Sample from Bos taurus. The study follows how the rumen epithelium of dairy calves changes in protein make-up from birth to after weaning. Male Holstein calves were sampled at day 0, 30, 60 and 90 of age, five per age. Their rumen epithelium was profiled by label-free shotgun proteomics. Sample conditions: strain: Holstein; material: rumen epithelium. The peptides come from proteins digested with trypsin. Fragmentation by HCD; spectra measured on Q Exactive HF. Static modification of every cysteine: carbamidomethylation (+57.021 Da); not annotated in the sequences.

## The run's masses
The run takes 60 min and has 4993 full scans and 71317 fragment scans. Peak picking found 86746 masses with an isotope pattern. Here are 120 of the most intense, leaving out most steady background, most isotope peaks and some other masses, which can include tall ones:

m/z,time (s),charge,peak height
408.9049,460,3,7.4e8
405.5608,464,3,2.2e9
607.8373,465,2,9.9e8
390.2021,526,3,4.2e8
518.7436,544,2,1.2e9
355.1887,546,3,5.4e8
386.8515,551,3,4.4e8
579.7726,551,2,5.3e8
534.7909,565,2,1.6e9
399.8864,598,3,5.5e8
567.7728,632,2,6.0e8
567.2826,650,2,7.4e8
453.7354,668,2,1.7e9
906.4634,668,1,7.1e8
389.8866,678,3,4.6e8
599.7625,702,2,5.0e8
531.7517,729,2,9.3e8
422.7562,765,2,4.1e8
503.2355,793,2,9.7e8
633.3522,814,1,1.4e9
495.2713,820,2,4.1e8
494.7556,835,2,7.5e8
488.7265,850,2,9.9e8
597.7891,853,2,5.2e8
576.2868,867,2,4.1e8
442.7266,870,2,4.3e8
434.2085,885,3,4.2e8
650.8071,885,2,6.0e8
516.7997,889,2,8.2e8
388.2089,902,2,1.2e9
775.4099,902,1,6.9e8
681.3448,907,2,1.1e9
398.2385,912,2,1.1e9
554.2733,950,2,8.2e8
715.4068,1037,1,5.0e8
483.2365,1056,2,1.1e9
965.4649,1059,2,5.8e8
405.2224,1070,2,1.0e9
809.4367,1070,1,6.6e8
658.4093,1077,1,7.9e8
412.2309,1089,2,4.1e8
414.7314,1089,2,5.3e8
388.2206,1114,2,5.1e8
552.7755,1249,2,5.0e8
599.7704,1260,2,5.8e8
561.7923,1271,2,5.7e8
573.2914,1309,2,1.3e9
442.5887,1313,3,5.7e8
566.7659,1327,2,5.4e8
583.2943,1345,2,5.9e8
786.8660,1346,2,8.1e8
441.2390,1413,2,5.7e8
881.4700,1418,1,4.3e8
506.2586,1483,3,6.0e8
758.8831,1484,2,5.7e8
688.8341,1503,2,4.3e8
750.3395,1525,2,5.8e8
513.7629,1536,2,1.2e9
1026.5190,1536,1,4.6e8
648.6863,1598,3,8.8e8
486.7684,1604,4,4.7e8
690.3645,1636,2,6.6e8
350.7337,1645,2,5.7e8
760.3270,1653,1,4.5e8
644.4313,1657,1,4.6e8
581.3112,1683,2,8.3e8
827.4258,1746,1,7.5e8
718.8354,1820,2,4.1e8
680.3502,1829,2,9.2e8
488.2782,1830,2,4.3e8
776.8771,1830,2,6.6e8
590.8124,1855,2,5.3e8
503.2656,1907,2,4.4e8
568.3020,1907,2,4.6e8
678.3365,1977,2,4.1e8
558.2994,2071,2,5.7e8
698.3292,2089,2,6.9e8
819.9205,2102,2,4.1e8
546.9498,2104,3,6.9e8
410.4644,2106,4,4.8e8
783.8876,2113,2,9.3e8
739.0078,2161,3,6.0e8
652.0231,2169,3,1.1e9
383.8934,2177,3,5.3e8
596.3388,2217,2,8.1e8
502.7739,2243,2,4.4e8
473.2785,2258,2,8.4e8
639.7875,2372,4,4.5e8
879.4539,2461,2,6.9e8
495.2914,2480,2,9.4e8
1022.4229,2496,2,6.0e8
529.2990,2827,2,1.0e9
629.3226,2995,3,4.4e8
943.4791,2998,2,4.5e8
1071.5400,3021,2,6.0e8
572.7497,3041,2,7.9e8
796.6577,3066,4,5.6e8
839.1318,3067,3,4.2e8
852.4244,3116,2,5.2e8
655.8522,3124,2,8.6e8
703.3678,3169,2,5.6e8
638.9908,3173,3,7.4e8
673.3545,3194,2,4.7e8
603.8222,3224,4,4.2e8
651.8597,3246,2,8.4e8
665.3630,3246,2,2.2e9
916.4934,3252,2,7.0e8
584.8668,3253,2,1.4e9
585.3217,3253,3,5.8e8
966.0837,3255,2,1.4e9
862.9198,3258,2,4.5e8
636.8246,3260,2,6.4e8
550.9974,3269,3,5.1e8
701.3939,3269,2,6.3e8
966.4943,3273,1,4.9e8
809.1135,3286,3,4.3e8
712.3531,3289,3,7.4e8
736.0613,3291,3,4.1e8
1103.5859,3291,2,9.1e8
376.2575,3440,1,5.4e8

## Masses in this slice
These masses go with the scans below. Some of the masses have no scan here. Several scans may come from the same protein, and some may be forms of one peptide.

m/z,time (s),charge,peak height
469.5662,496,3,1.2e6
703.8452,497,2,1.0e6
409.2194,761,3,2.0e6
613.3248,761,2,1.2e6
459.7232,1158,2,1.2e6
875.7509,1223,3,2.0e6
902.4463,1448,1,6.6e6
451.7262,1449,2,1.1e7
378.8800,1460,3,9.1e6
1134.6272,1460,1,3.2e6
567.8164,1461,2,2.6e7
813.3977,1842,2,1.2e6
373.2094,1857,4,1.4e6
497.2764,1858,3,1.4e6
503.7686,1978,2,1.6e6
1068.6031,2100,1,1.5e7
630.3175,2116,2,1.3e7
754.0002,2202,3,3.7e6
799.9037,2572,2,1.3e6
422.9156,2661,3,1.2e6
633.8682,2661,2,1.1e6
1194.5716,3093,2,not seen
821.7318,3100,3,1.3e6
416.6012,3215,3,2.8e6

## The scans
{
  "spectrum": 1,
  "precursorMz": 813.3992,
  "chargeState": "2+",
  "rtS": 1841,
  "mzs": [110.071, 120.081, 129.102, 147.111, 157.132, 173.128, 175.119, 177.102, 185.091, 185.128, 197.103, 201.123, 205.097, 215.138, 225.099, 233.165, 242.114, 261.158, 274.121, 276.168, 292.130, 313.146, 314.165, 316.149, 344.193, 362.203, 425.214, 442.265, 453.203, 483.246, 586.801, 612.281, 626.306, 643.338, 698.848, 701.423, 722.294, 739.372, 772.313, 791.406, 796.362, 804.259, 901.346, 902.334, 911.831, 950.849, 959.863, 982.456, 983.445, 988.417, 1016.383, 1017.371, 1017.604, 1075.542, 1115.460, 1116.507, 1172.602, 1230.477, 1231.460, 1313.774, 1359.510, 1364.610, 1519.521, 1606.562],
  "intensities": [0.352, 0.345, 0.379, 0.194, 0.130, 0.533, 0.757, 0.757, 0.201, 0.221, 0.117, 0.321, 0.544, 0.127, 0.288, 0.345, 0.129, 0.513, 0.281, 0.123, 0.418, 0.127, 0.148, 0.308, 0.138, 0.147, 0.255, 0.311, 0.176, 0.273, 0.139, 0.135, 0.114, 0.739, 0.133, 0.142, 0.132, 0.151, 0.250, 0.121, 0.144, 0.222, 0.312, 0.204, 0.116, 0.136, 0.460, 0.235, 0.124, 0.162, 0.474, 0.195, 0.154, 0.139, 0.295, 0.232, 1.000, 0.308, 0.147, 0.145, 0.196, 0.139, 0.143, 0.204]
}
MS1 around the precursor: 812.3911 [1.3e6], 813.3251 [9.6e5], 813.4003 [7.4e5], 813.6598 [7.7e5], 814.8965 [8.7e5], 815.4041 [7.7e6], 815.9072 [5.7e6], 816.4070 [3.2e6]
Assigned peaks: 643.338 is y6 | 261.158 is b2 | 129.102 is y1-H2O | 233.165 is a2 | 120.081 is immonium F | 425.214 is b7-H2O(2+) | 982.456 is b8 | 1116.507 is y10 | 147.111 is y1 | 988.417 is y9 | 739.372 is y13(2+) | 362.203 is b3 | 1364.610 is b12 | 344.193 is b3-H2O | 626.306 is y6-NH3
Matches: {"FLTFKDDDPGEVNK isolated at M+1": 0.99}

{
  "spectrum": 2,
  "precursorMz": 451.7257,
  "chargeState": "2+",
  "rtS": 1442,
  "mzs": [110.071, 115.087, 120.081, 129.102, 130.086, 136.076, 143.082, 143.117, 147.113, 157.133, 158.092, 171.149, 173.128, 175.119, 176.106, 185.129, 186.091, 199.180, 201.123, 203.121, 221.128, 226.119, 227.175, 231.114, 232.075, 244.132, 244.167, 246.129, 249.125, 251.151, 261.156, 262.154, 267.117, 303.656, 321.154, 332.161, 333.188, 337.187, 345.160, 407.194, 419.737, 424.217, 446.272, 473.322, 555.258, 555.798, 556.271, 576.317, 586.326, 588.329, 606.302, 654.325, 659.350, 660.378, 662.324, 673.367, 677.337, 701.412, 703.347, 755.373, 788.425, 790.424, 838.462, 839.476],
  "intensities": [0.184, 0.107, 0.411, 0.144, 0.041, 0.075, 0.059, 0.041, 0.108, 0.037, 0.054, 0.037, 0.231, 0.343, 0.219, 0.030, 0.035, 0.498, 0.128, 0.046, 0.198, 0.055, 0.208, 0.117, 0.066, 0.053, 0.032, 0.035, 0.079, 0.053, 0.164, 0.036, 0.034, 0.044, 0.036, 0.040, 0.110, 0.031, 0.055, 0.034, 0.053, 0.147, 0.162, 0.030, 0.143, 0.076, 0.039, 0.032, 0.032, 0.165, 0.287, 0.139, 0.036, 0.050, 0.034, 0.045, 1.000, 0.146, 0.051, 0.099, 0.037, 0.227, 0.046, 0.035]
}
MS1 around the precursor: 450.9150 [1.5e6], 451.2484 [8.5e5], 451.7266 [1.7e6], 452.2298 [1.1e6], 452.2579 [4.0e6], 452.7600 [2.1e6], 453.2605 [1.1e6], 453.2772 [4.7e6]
Assigned peaks: 120.081 is immonium F | 221.128 is a2 | 261.156 is y2 | 424.217 is y3 | 129.102 is y1-H2O | 555.258 is y4 | 654.325 is y5 | 231.114 is b2-H2O | 147.113 is y1 | 755.373 is y6 | 249.125 is b2 | 136.076 is immonium Y | 244.132 is y2-NH3 | 130.086 is y1-NH3 | 332.161 is internal TVM | 407.194 is y3-NH3
Matches: {"FTVMYNK": 0.99}

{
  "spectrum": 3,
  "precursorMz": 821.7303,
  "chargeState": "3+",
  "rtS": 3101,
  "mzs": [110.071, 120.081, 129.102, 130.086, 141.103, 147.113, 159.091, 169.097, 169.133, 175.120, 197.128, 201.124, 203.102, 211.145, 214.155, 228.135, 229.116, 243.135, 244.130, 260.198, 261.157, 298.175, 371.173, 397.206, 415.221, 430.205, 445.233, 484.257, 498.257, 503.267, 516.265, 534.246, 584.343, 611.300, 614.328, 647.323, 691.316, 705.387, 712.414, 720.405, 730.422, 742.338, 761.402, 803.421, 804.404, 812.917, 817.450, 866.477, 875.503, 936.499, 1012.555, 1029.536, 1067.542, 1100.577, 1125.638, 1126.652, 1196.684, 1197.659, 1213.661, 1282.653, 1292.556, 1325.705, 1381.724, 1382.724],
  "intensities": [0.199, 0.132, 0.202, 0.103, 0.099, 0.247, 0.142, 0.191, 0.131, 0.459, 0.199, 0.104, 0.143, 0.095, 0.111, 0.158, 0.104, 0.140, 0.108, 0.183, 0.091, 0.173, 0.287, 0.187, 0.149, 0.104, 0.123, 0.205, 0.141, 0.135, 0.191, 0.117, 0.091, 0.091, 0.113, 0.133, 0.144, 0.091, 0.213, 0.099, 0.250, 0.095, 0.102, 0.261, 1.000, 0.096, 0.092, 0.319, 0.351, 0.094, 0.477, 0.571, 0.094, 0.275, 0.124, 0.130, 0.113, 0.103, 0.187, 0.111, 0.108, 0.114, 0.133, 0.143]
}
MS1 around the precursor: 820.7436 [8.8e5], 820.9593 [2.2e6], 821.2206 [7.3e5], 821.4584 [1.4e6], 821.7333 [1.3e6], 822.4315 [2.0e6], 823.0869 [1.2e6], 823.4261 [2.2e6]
Assigned peaks: 147.113 is y1 | 129.102 is y1-H2O | 169.097 is b2 | 397.206 is b4 | 159.091 is immonium W | 243.135 is y4-H2O(2+) | 120.081 is immonium F | 244.130 is y2-NH3 | 1292.556 is y10 | 130.086 is y1-NH3 | 141.103 is a2 | 261.157 is y2
Matches: {"APVEVAAQFEKWEDEETELNK isolated at M+1": 0.80, "other": 0.20}

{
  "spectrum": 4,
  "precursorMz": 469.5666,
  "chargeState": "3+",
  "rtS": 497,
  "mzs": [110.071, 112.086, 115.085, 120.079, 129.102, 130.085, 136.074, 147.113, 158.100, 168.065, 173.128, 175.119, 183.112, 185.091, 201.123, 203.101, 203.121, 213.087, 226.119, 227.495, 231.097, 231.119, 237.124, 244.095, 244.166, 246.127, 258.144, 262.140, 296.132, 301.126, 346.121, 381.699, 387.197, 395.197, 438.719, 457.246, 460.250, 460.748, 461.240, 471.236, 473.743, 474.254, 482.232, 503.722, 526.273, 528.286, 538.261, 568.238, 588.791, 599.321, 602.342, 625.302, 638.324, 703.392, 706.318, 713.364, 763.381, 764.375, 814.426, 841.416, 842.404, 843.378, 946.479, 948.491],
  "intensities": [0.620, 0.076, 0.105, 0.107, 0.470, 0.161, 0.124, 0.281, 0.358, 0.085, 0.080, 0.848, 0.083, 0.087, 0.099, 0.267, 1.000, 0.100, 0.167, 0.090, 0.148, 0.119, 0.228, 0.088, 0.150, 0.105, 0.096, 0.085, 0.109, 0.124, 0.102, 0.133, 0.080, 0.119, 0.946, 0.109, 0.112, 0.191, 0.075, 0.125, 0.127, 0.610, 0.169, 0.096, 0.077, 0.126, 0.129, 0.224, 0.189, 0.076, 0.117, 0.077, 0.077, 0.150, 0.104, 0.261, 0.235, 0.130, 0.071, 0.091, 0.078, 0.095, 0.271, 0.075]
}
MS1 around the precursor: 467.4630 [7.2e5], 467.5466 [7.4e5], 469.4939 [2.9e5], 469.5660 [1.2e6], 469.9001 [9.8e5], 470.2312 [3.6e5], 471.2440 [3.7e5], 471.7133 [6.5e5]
Assigned peaks: 203.121 is a2 | 474.254 is y4 | 129.102 is y1-H2O | 147.113 is y1 | 946.479 is y8 | 588.791 is y10(2+) | 130.085 is y1-NH3 | 703.392 is y6 | 538.261 is y9(2+) | 473.743 is y8(2+) | 231.119 is b2 | 602.342 is y5 | 346.121 is internal TED | 258.144 is y2-H2O | 638.324 is y11(2+) | 814.426 is y7-NH3
Matches: {"MVTEDQTKPTEK": 0.99}

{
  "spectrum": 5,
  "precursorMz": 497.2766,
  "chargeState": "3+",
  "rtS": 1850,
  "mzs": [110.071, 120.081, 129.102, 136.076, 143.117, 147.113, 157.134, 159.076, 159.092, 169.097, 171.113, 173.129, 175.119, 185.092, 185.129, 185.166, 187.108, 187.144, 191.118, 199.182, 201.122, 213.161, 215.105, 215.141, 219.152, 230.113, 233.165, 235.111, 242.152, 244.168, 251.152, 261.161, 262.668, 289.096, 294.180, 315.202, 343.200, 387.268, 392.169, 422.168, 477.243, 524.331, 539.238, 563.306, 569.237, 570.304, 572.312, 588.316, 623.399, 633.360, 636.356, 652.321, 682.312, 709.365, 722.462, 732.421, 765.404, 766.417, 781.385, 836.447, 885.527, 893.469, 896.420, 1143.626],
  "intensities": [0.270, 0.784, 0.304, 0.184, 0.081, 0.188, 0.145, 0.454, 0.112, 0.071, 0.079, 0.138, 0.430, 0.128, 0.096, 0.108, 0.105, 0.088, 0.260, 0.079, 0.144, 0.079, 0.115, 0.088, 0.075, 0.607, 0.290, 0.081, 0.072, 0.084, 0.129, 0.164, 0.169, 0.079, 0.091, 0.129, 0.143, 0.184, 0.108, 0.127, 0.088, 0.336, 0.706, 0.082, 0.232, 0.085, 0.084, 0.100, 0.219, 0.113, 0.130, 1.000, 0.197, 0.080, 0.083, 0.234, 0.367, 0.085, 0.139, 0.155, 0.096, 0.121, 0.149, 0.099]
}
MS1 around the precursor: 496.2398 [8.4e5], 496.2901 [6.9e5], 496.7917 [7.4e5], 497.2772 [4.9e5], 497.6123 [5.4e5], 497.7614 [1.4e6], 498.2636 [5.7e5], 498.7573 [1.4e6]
Assigned peaks: 120.081 is immonium F | 230.113 is b4-NH3(2+) | 175.119 is y1 | 524.331 is y4 | 110.071 is immonium H | 191.118 is a2 | 623.399 is y5 | 136.076 is immonium Y | 387.268 is y3 | 262.668 is y4(2+) | 636.356 is y10(2+) | 1143.626 is y9 | 885.527 is y7 | 572.312 is y9(2+) | 722.462 is y6 | 563.306 is y9-H2O(2+)
Matches: {"AFKEEYVVHLVR": 0.99}
Probably mixed in: TGAILFCGR [z=2] - 159.076 is b2 | 343.200 is b4 | 392.169 is y3 | 539.238 is y4 | 652.321 is y5 | 765.404 is y6 | 836.447 is y7 | 893.469 is y8

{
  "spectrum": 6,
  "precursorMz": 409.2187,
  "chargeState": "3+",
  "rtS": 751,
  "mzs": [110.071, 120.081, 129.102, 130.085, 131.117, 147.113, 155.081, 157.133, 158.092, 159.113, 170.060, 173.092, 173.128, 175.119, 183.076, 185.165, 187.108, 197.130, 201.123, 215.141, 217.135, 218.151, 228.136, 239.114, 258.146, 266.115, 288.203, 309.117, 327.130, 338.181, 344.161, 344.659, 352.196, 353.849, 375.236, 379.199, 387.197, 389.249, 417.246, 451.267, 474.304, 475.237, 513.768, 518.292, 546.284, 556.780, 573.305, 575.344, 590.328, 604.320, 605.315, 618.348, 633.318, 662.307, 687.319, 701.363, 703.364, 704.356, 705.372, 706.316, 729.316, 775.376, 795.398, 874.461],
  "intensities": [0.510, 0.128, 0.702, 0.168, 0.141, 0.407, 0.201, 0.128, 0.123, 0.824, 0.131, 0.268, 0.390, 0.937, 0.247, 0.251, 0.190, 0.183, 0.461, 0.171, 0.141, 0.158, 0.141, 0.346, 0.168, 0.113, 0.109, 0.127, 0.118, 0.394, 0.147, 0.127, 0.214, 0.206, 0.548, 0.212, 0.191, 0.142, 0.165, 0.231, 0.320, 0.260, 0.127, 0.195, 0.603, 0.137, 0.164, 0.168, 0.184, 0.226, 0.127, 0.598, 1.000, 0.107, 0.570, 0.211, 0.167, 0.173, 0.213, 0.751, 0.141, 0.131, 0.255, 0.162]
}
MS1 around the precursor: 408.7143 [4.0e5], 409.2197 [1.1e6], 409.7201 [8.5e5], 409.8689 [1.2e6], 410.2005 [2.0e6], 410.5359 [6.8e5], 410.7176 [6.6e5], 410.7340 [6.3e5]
Assigned peaks: 129.102 is y1-H2O | 110.071 is immonium H | 147.113 is y1 | 451.267 is b4 | 352.196 is b3 | 197.130 is b2-H2O | 215.141 is b2 | 258.146 is y2-NH3 | 130.085 is y1-NH3 | 874.461 is y7 | 217.135 is b4-H2O(2+) | 556.780 is y9(2+) | 775.376 is y6 | 662.307 is y5
Matches: {"LTHVLEEEQK": 0.99}

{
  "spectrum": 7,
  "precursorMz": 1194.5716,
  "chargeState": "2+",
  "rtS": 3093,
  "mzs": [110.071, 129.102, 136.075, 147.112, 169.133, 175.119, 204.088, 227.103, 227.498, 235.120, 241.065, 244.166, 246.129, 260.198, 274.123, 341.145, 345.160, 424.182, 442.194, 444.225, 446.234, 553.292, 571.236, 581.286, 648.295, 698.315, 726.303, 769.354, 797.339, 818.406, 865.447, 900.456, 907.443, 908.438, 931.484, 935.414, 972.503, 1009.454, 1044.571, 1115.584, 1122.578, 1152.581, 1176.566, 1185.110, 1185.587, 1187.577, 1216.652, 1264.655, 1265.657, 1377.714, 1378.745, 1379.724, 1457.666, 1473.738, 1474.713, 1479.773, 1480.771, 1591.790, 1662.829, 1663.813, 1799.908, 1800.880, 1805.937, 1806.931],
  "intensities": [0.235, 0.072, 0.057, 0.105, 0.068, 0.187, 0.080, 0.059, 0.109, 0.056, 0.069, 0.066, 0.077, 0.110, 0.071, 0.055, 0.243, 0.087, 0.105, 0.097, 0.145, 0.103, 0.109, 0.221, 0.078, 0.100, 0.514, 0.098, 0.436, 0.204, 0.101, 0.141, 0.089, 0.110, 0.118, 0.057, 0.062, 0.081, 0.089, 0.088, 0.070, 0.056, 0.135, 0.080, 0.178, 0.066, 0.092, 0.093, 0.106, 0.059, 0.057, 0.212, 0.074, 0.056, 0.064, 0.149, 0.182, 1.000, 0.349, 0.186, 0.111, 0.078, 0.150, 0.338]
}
Assigned peaks: 1591.790 is y15 | 726.303 is b7 | 797.339 is b8 | 1662.829 is y16 | 110.071 is immonium H | 1379.724 is y13 | 818.406 is y8 | 175.119 is y1 | 1185.587 is parent-H2O(2+) | 446.234 is y4 | 900.456 is y17(2+) | 931.484 is y9 | 1799.908 is y17 | 571.236 is b6-H2O | 442.194 is b5-H2O | 698.315 is a7 | 1216.652 is y12 | 1044.571 is y10 | 1115.584 is y11 | 648.295 is y6 | 1457.666 is b14 | 136.075 is immonium Y | 341.145 is b4-H2O
Matches: {"[Acetyl]-AGSTTEHAPDYTAILGISDEAAR": 0.99}

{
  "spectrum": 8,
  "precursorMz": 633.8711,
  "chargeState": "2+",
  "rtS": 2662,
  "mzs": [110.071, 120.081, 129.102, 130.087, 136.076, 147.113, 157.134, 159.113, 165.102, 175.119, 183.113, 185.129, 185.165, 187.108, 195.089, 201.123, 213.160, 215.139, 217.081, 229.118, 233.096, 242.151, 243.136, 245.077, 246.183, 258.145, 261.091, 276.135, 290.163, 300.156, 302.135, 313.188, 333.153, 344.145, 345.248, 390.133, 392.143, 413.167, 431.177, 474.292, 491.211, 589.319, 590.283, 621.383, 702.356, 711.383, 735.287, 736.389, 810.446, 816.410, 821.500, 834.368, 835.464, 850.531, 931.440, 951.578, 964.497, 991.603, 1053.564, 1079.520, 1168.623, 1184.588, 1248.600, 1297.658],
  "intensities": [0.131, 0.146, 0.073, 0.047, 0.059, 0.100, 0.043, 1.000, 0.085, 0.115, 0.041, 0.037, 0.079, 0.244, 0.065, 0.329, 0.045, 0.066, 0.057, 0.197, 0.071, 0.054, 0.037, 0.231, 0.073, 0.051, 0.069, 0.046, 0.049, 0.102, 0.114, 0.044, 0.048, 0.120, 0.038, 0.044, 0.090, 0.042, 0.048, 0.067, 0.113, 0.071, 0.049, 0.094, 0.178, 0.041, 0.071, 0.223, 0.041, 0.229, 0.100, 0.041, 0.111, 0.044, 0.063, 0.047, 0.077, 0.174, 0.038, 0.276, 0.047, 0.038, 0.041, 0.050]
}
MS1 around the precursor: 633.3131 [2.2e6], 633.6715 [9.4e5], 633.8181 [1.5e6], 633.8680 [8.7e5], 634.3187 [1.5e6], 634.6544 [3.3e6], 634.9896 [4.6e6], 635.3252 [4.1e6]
Assigned peaks: 991.603 is y9 | 120.081 is immonium F | 110.071 is immonium H | 175.119 is y1 | 821.500 is y7 | 621.383 is y5 | 333.153 is b3 | 276.135 is b2
Matches: {"FQGLSLPVHLR": 0.90}
Probably mixed in: SVDEVFDEVVK [z=2] - 147.113 is y1 | 187.108 is b2 | 246.183 is y2 | 302.135 is b3 | 345.248 is y3 | 431.177 is b4 | 474.292 is y4 | 589.319 is y5 | 736.389 is y6 | 964.497 is y8 | 1079.520 is y9

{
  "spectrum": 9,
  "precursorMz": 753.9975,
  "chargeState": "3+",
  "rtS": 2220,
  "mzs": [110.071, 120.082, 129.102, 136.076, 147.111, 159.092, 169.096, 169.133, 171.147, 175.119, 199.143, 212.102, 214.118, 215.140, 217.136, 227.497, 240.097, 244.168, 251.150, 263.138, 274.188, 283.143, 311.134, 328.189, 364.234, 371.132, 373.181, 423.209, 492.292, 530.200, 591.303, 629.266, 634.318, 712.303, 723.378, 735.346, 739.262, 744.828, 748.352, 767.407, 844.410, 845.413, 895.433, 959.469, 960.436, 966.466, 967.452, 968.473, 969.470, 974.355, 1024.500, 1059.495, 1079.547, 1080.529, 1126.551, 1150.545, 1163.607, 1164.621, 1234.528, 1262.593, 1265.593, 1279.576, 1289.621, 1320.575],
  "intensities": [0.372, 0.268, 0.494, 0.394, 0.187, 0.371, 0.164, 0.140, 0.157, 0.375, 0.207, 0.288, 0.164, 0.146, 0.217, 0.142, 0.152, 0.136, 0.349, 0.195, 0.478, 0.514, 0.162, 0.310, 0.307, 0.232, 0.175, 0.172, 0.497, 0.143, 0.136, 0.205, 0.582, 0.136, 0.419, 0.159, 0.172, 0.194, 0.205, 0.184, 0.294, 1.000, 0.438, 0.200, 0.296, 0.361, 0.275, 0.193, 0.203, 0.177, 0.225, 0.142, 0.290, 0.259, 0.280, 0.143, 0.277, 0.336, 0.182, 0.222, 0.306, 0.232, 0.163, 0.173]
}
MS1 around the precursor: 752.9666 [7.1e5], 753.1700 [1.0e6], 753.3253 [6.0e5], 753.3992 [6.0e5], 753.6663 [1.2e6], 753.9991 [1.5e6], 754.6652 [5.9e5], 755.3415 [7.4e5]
Assigned peaks: 845.413 is y7 | 634.318 is y5 | 283.143 is a2 | 129.102 is y1-H2O | 136.076 is immonium Y | 960.436 is y8 | 120.082 is immonium F | 629.266 is internal PSGCQV | 748.352 is y6 | 147.111 is y1 | 1320.575 is y11 | 423.209 is y7(2+) | 311.134 is b2 | 530.200 is internal PSGCQ | 1059.495 is y9
Matches: {"FYPSGCQVTCVDPNPNFEK isolated at M+1": 0.80, "FYPSGCQ[Deamidated]VTCVDPNPNFEK": 0.05}
Either deamidation, or the instrument picked a heavier isotope.

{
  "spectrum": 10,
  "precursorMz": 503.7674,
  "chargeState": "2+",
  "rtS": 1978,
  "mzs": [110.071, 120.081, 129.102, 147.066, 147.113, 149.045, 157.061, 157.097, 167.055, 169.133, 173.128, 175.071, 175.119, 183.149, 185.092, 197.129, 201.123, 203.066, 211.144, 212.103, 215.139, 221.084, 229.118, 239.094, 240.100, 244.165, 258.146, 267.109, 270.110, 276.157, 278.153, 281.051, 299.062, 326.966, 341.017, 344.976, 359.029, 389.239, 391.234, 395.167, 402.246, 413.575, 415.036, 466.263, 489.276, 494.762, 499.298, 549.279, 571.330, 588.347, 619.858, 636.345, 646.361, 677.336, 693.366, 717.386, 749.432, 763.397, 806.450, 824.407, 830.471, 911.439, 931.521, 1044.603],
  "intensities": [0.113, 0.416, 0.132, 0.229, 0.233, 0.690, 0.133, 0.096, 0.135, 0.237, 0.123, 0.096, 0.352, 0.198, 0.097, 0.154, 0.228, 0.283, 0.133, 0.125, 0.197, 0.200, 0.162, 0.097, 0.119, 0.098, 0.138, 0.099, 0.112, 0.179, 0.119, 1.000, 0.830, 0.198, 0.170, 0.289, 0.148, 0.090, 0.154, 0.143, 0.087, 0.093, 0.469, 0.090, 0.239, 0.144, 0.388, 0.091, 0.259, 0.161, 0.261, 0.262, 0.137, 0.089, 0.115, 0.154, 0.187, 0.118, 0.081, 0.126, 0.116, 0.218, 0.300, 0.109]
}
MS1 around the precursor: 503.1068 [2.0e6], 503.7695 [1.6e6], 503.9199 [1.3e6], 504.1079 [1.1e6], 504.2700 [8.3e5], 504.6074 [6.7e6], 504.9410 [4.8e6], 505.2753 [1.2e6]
Assigned peaks: 120.081 is immonium F | 175.119 is y1 | 636.345 is y5 | 489.276 is y4 | 749.432 is y6 | 494.762 is parent-H2O(2+) | 240.100 is b2-H2O | 402.246 is y3
Matches: {"QELFSNLR": 0.90}

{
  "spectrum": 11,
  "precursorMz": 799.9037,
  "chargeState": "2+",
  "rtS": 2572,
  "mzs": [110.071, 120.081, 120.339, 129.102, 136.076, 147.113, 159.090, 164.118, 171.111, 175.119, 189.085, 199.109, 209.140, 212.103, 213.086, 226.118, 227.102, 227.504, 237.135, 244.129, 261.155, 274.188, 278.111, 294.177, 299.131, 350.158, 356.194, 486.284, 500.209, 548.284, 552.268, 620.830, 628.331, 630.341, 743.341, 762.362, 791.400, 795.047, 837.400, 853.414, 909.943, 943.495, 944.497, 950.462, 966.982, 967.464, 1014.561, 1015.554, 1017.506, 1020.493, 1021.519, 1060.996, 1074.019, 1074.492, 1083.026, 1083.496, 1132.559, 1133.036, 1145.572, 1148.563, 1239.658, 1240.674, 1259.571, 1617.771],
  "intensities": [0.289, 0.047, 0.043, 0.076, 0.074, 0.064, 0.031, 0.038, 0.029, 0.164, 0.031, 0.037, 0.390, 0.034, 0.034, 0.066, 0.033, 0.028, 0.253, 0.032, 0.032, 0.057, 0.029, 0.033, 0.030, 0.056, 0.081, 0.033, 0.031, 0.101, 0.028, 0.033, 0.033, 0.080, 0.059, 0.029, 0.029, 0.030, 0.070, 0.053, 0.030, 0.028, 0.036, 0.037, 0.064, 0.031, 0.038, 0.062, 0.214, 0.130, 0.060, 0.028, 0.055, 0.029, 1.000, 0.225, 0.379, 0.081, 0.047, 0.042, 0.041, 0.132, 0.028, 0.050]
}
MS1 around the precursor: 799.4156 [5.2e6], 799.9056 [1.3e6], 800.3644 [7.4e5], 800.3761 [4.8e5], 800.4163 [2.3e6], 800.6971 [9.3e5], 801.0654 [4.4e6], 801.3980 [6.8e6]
Assigned peaks: 175.119 is y1 | 1240.674 is y11 | 1015.554 is y9 | 274.188 is y2 | 950.462 is b9-H2O | 944.497 is y8 | 213.086 is b2-H2O | 620.830 is y11(2+) | 791.400 is parent-NH3(2+)
Matches: {"ETQPQAAQ[Deamidated]LLEDVR": 0.30, "other": 0.70}

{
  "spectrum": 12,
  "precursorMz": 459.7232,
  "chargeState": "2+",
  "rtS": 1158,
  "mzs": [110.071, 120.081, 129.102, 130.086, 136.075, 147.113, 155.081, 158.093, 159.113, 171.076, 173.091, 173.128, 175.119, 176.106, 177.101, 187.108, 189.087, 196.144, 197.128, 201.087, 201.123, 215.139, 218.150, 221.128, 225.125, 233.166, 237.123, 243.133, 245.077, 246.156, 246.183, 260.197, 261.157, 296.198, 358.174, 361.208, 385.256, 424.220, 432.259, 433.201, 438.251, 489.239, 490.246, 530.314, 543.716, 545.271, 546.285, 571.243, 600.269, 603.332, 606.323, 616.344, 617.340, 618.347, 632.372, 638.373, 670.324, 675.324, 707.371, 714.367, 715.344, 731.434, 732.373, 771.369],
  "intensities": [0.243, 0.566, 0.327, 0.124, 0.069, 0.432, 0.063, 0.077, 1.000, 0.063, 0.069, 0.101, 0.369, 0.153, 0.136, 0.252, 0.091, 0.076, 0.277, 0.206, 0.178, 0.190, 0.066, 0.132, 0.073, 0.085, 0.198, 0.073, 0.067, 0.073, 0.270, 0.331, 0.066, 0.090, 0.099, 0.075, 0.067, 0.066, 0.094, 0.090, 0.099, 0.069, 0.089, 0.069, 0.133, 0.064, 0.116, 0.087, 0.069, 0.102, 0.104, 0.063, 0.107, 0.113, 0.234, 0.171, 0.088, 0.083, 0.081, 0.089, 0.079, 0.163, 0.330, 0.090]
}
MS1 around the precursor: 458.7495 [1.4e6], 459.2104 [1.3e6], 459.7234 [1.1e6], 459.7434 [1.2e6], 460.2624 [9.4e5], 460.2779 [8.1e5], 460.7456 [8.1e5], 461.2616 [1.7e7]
Against scan 2, this peptide measures about 16.00 Da heavier. Shared peaks include that scan's y1, y2 and y3. Shifted by that mass: scan 2's y5 to 670.324, y6 to 771.369.
Assigned peaks: 120.081 is immonium F | 147.113 is y1 | 129.102 is y1-H2O | 221.128 is a2 | 130.086 is y1-NH3 | 606.323 is y5-CH4SO | 771.369 is y6 | 670.324 is y5 | 707.371 is y6-CH4SO | 136.075 is immonium Y | 261.157 is y2 | 424.220 is y3
Matches: {"FTVM[Oxidation]YNK": 0.99}

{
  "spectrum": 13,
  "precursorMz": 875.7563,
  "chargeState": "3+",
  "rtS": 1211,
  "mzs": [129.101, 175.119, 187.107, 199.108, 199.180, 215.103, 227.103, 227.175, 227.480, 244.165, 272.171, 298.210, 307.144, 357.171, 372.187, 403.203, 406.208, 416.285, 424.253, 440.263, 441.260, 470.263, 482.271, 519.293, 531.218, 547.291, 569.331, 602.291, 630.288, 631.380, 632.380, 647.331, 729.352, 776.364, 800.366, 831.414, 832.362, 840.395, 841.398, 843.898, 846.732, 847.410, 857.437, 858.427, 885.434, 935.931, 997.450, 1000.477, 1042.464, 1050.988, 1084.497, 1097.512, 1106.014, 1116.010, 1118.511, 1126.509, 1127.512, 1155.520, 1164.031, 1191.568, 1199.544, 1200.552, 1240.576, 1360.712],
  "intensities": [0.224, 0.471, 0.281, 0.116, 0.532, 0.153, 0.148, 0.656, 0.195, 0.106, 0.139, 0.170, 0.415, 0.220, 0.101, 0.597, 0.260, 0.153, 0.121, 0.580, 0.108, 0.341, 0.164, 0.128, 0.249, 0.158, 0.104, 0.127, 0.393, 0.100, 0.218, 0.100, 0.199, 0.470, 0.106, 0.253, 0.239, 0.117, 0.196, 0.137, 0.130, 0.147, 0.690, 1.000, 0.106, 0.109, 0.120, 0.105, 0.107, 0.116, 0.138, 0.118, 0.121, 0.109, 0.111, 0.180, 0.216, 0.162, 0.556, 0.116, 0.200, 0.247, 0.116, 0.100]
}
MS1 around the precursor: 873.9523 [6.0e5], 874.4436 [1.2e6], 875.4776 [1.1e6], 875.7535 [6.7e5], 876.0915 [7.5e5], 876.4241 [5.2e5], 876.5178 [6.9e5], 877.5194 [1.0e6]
Assigned peaks: 227.175 is b2 | 1164.031 is y19(2+) | 199.180 is a2 | 776.364 is y6 | 129.101 is y1-H2O | 1199.544 is y20(2+) | 298.210 is b3 | 1155.520 is y19-NH3(2+) | 1050.988 is y17(2+) | 935.931 is y15(2+) | 1042.464 is y17-NH3(2+) | 885.434 is y14(2+) | 1000.477 is y16(2+) | 372.187 is internal ENK | 647.331 is y5
Matches: {"LLAPETETHQQETQELEENKEK isolated at M+1": 0.90}

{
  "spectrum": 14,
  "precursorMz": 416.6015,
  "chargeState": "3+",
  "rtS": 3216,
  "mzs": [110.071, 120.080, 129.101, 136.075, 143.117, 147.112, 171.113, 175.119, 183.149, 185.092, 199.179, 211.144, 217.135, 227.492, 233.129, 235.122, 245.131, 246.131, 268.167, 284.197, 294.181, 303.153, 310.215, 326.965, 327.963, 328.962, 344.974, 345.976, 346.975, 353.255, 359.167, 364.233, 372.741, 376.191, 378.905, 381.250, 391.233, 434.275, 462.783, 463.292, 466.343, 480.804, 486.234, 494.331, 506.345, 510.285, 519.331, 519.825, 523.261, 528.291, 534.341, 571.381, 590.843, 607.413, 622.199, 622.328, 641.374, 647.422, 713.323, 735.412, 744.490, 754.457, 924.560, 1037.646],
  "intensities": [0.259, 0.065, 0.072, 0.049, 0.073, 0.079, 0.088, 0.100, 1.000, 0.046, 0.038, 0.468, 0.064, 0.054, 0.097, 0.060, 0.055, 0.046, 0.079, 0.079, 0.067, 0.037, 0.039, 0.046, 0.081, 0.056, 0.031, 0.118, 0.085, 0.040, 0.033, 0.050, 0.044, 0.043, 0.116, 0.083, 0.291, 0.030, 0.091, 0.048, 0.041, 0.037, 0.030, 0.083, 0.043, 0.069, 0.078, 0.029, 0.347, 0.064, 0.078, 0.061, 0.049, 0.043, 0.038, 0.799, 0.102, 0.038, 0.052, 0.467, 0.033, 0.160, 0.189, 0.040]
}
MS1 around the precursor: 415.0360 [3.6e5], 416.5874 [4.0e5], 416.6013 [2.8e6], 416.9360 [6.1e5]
Assigned peaks: 183.149 is a2 | 211.144 is b2 | 391.233 is y3 | 110.071 is immonium H | 924.560 is y8 | 754.457 is y6 | 378.905 is y10(3+) | 641.374 is y5 | 462.783 is y8(2+) | 171.113 is internal LG | 494.331 is b5 | 381.250 is b4 | 284.197 is internal LGL | 268.167 is internal PLG | 147.112 is y1 | 519.331 is y9(2+) | 143.117 is internal LG-CO | 129.101 is y1-H2O | 294.181 is y2 | 120.080 is immonium F | 528.291 is y4 | 364.233 is internal LLH | 607.413 is b6 | 353.255 is a4 | 1037.646 is y9 | 434.275 is y7(2+)
Matches: {"LPLGLLLHPFK": 0.99}

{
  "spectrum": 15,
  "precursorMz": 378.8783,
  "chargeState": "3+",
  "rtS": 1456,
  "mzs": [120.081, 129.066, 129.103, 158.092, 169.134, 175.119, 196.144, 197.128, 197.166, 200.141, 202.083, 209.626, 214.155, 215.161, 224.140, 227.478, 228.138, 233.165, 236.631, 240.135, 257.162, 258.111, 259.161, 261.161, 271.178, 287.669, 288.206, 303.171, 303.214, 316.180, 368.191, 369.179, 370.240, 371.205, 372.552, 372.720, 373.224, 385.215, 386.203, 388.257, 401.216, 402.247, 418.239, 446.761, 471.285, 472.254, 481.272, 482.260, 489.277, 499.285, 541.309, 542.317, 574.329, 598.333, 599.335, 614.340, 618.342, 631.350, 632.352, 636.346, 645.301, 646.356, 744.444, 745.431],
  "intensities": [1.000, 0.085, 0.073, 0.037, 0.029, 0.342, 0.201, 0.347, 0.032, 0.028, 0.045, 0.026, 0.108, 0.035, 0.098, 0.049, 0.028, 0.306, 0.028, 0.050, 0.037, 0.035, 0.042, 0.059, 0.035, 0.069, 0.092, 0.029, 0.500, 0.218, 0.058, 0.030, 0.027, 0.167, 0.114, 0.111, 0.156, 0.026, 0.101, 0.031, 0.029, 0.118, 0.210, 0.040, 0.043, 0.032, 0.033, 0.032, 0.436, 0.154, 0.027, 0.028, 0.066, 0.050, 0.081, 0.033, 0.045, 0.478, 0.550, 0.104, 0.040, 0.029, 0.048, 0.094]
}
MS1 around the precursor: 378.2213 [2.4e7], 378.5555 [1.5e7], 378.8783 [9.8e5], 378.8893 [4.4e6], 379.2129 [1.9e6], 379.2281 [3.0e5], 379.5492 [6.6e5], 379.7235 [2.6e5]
Against scan 10, this peptide measures about 128.09 Da heavier. Shared peaks include scan 10's y1, y3, y4 and y5.
Assigned peaks: 120.081 is b2-H2O(2+) | 489.277 is y4 | 175.119 is y1 | 499.285 is b4 | 402.247 is y3 | 636.346 is y5 | 386.203 is b3 | 288.206 is y2 | 368.191 is b3-H2O | 240.135 is b2-NH3 | 618.342 is y5-H2O | 257.162 is b2 | 158.092 is y1-NH3 | 271.178 is y2-NH3 | 481.272 is b4-H2O | 482.260 is b4-NH3 | 472.254 is y4-NH3 | 369.179 is b3-NH3 | 646.356 is b5 | 236.631 is y4-NH3(2+) | 385.215 is y3-NH3
Matches: {"KQELFSNLR": 0.99}

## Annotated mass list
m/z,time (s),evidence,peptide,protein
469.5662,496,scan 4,MVTEDQTKPTEK,MRPL39
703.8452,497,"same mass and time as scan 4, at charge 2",MVTEDQTKPTEK,MRPL39
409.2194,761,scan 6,LTHVLEEEQK,COQ9
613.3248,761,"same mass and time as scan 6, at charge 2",LTHVLEEEQK,COQ9
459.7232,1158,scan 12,FTVM[Oxidation]YNK,METTL7A
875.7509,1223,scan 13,LLAPETETHQQETQELEENKEK isolated at M+1,TOR1AIP2
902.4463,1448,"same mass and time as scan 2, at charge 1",FTVMYNK,METTL7A
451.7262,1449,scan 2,FTVMYNK,METTL7A
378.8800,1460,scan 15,KQELFSNLR,METTL7A
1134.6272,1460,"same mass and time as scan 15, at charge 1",KQELFSNLR,METTL7A
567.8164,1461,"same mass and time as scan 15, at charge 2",KQELFSNLR,METTL7A
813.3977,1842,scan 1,FLTFKDDDPGEVNK isolated at M+1,MRPL39
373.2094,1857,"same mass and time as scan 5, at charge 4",AFKEEYVVHLVR,MRPL39
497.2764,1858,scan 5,AFKEEYVVHLVR,MRPL39
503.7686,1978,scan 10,QELFSNLR,METTL7A
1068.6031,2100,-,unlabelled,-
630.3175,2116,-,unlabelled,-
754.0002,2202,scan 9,FYPSGCQVTCVDPNPNFEK isolated at M+1 (uncertain),METTL7A
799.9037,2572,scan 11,ETQPQAAQ[Deamidated]LLEDVR (only a guess),"CARS1, if the peptide is right"
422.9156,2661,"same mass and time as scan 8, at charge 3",FQGLSLPVHLR,MRPL39
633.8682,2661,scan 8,FQGLSLPVHLR,MRPL39
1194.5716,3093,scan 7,[Acetyl]-AGSTTEHAPDYTAILGISDEAAR,CARS1
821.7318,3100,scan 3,APVEVAAQFEKWEDEETELNK isolated at M+1 (uncertain),"CARS1, if the peptide is right"
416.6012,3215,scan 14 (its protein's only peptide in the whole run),LPLGLLLHPFK,SEC24A (rests on one peptide)

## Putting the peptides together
- Scans 1, 4, 5 and 8: 4 peptides of Large ribosomal subunit protein mL39 (MRPL39, A0A3Q1M488). These scans cover residues 124-137, 154-165, 294-304 and 320-331 of its 376 residues.
- Scans 2, 9, 10, 12 and 15: 4 peptides of Methyltransferase like 7A (METTL7A, Q3MHK8). These scans cover residues 43-49, 55-63 and 87-105 of its 244 residues.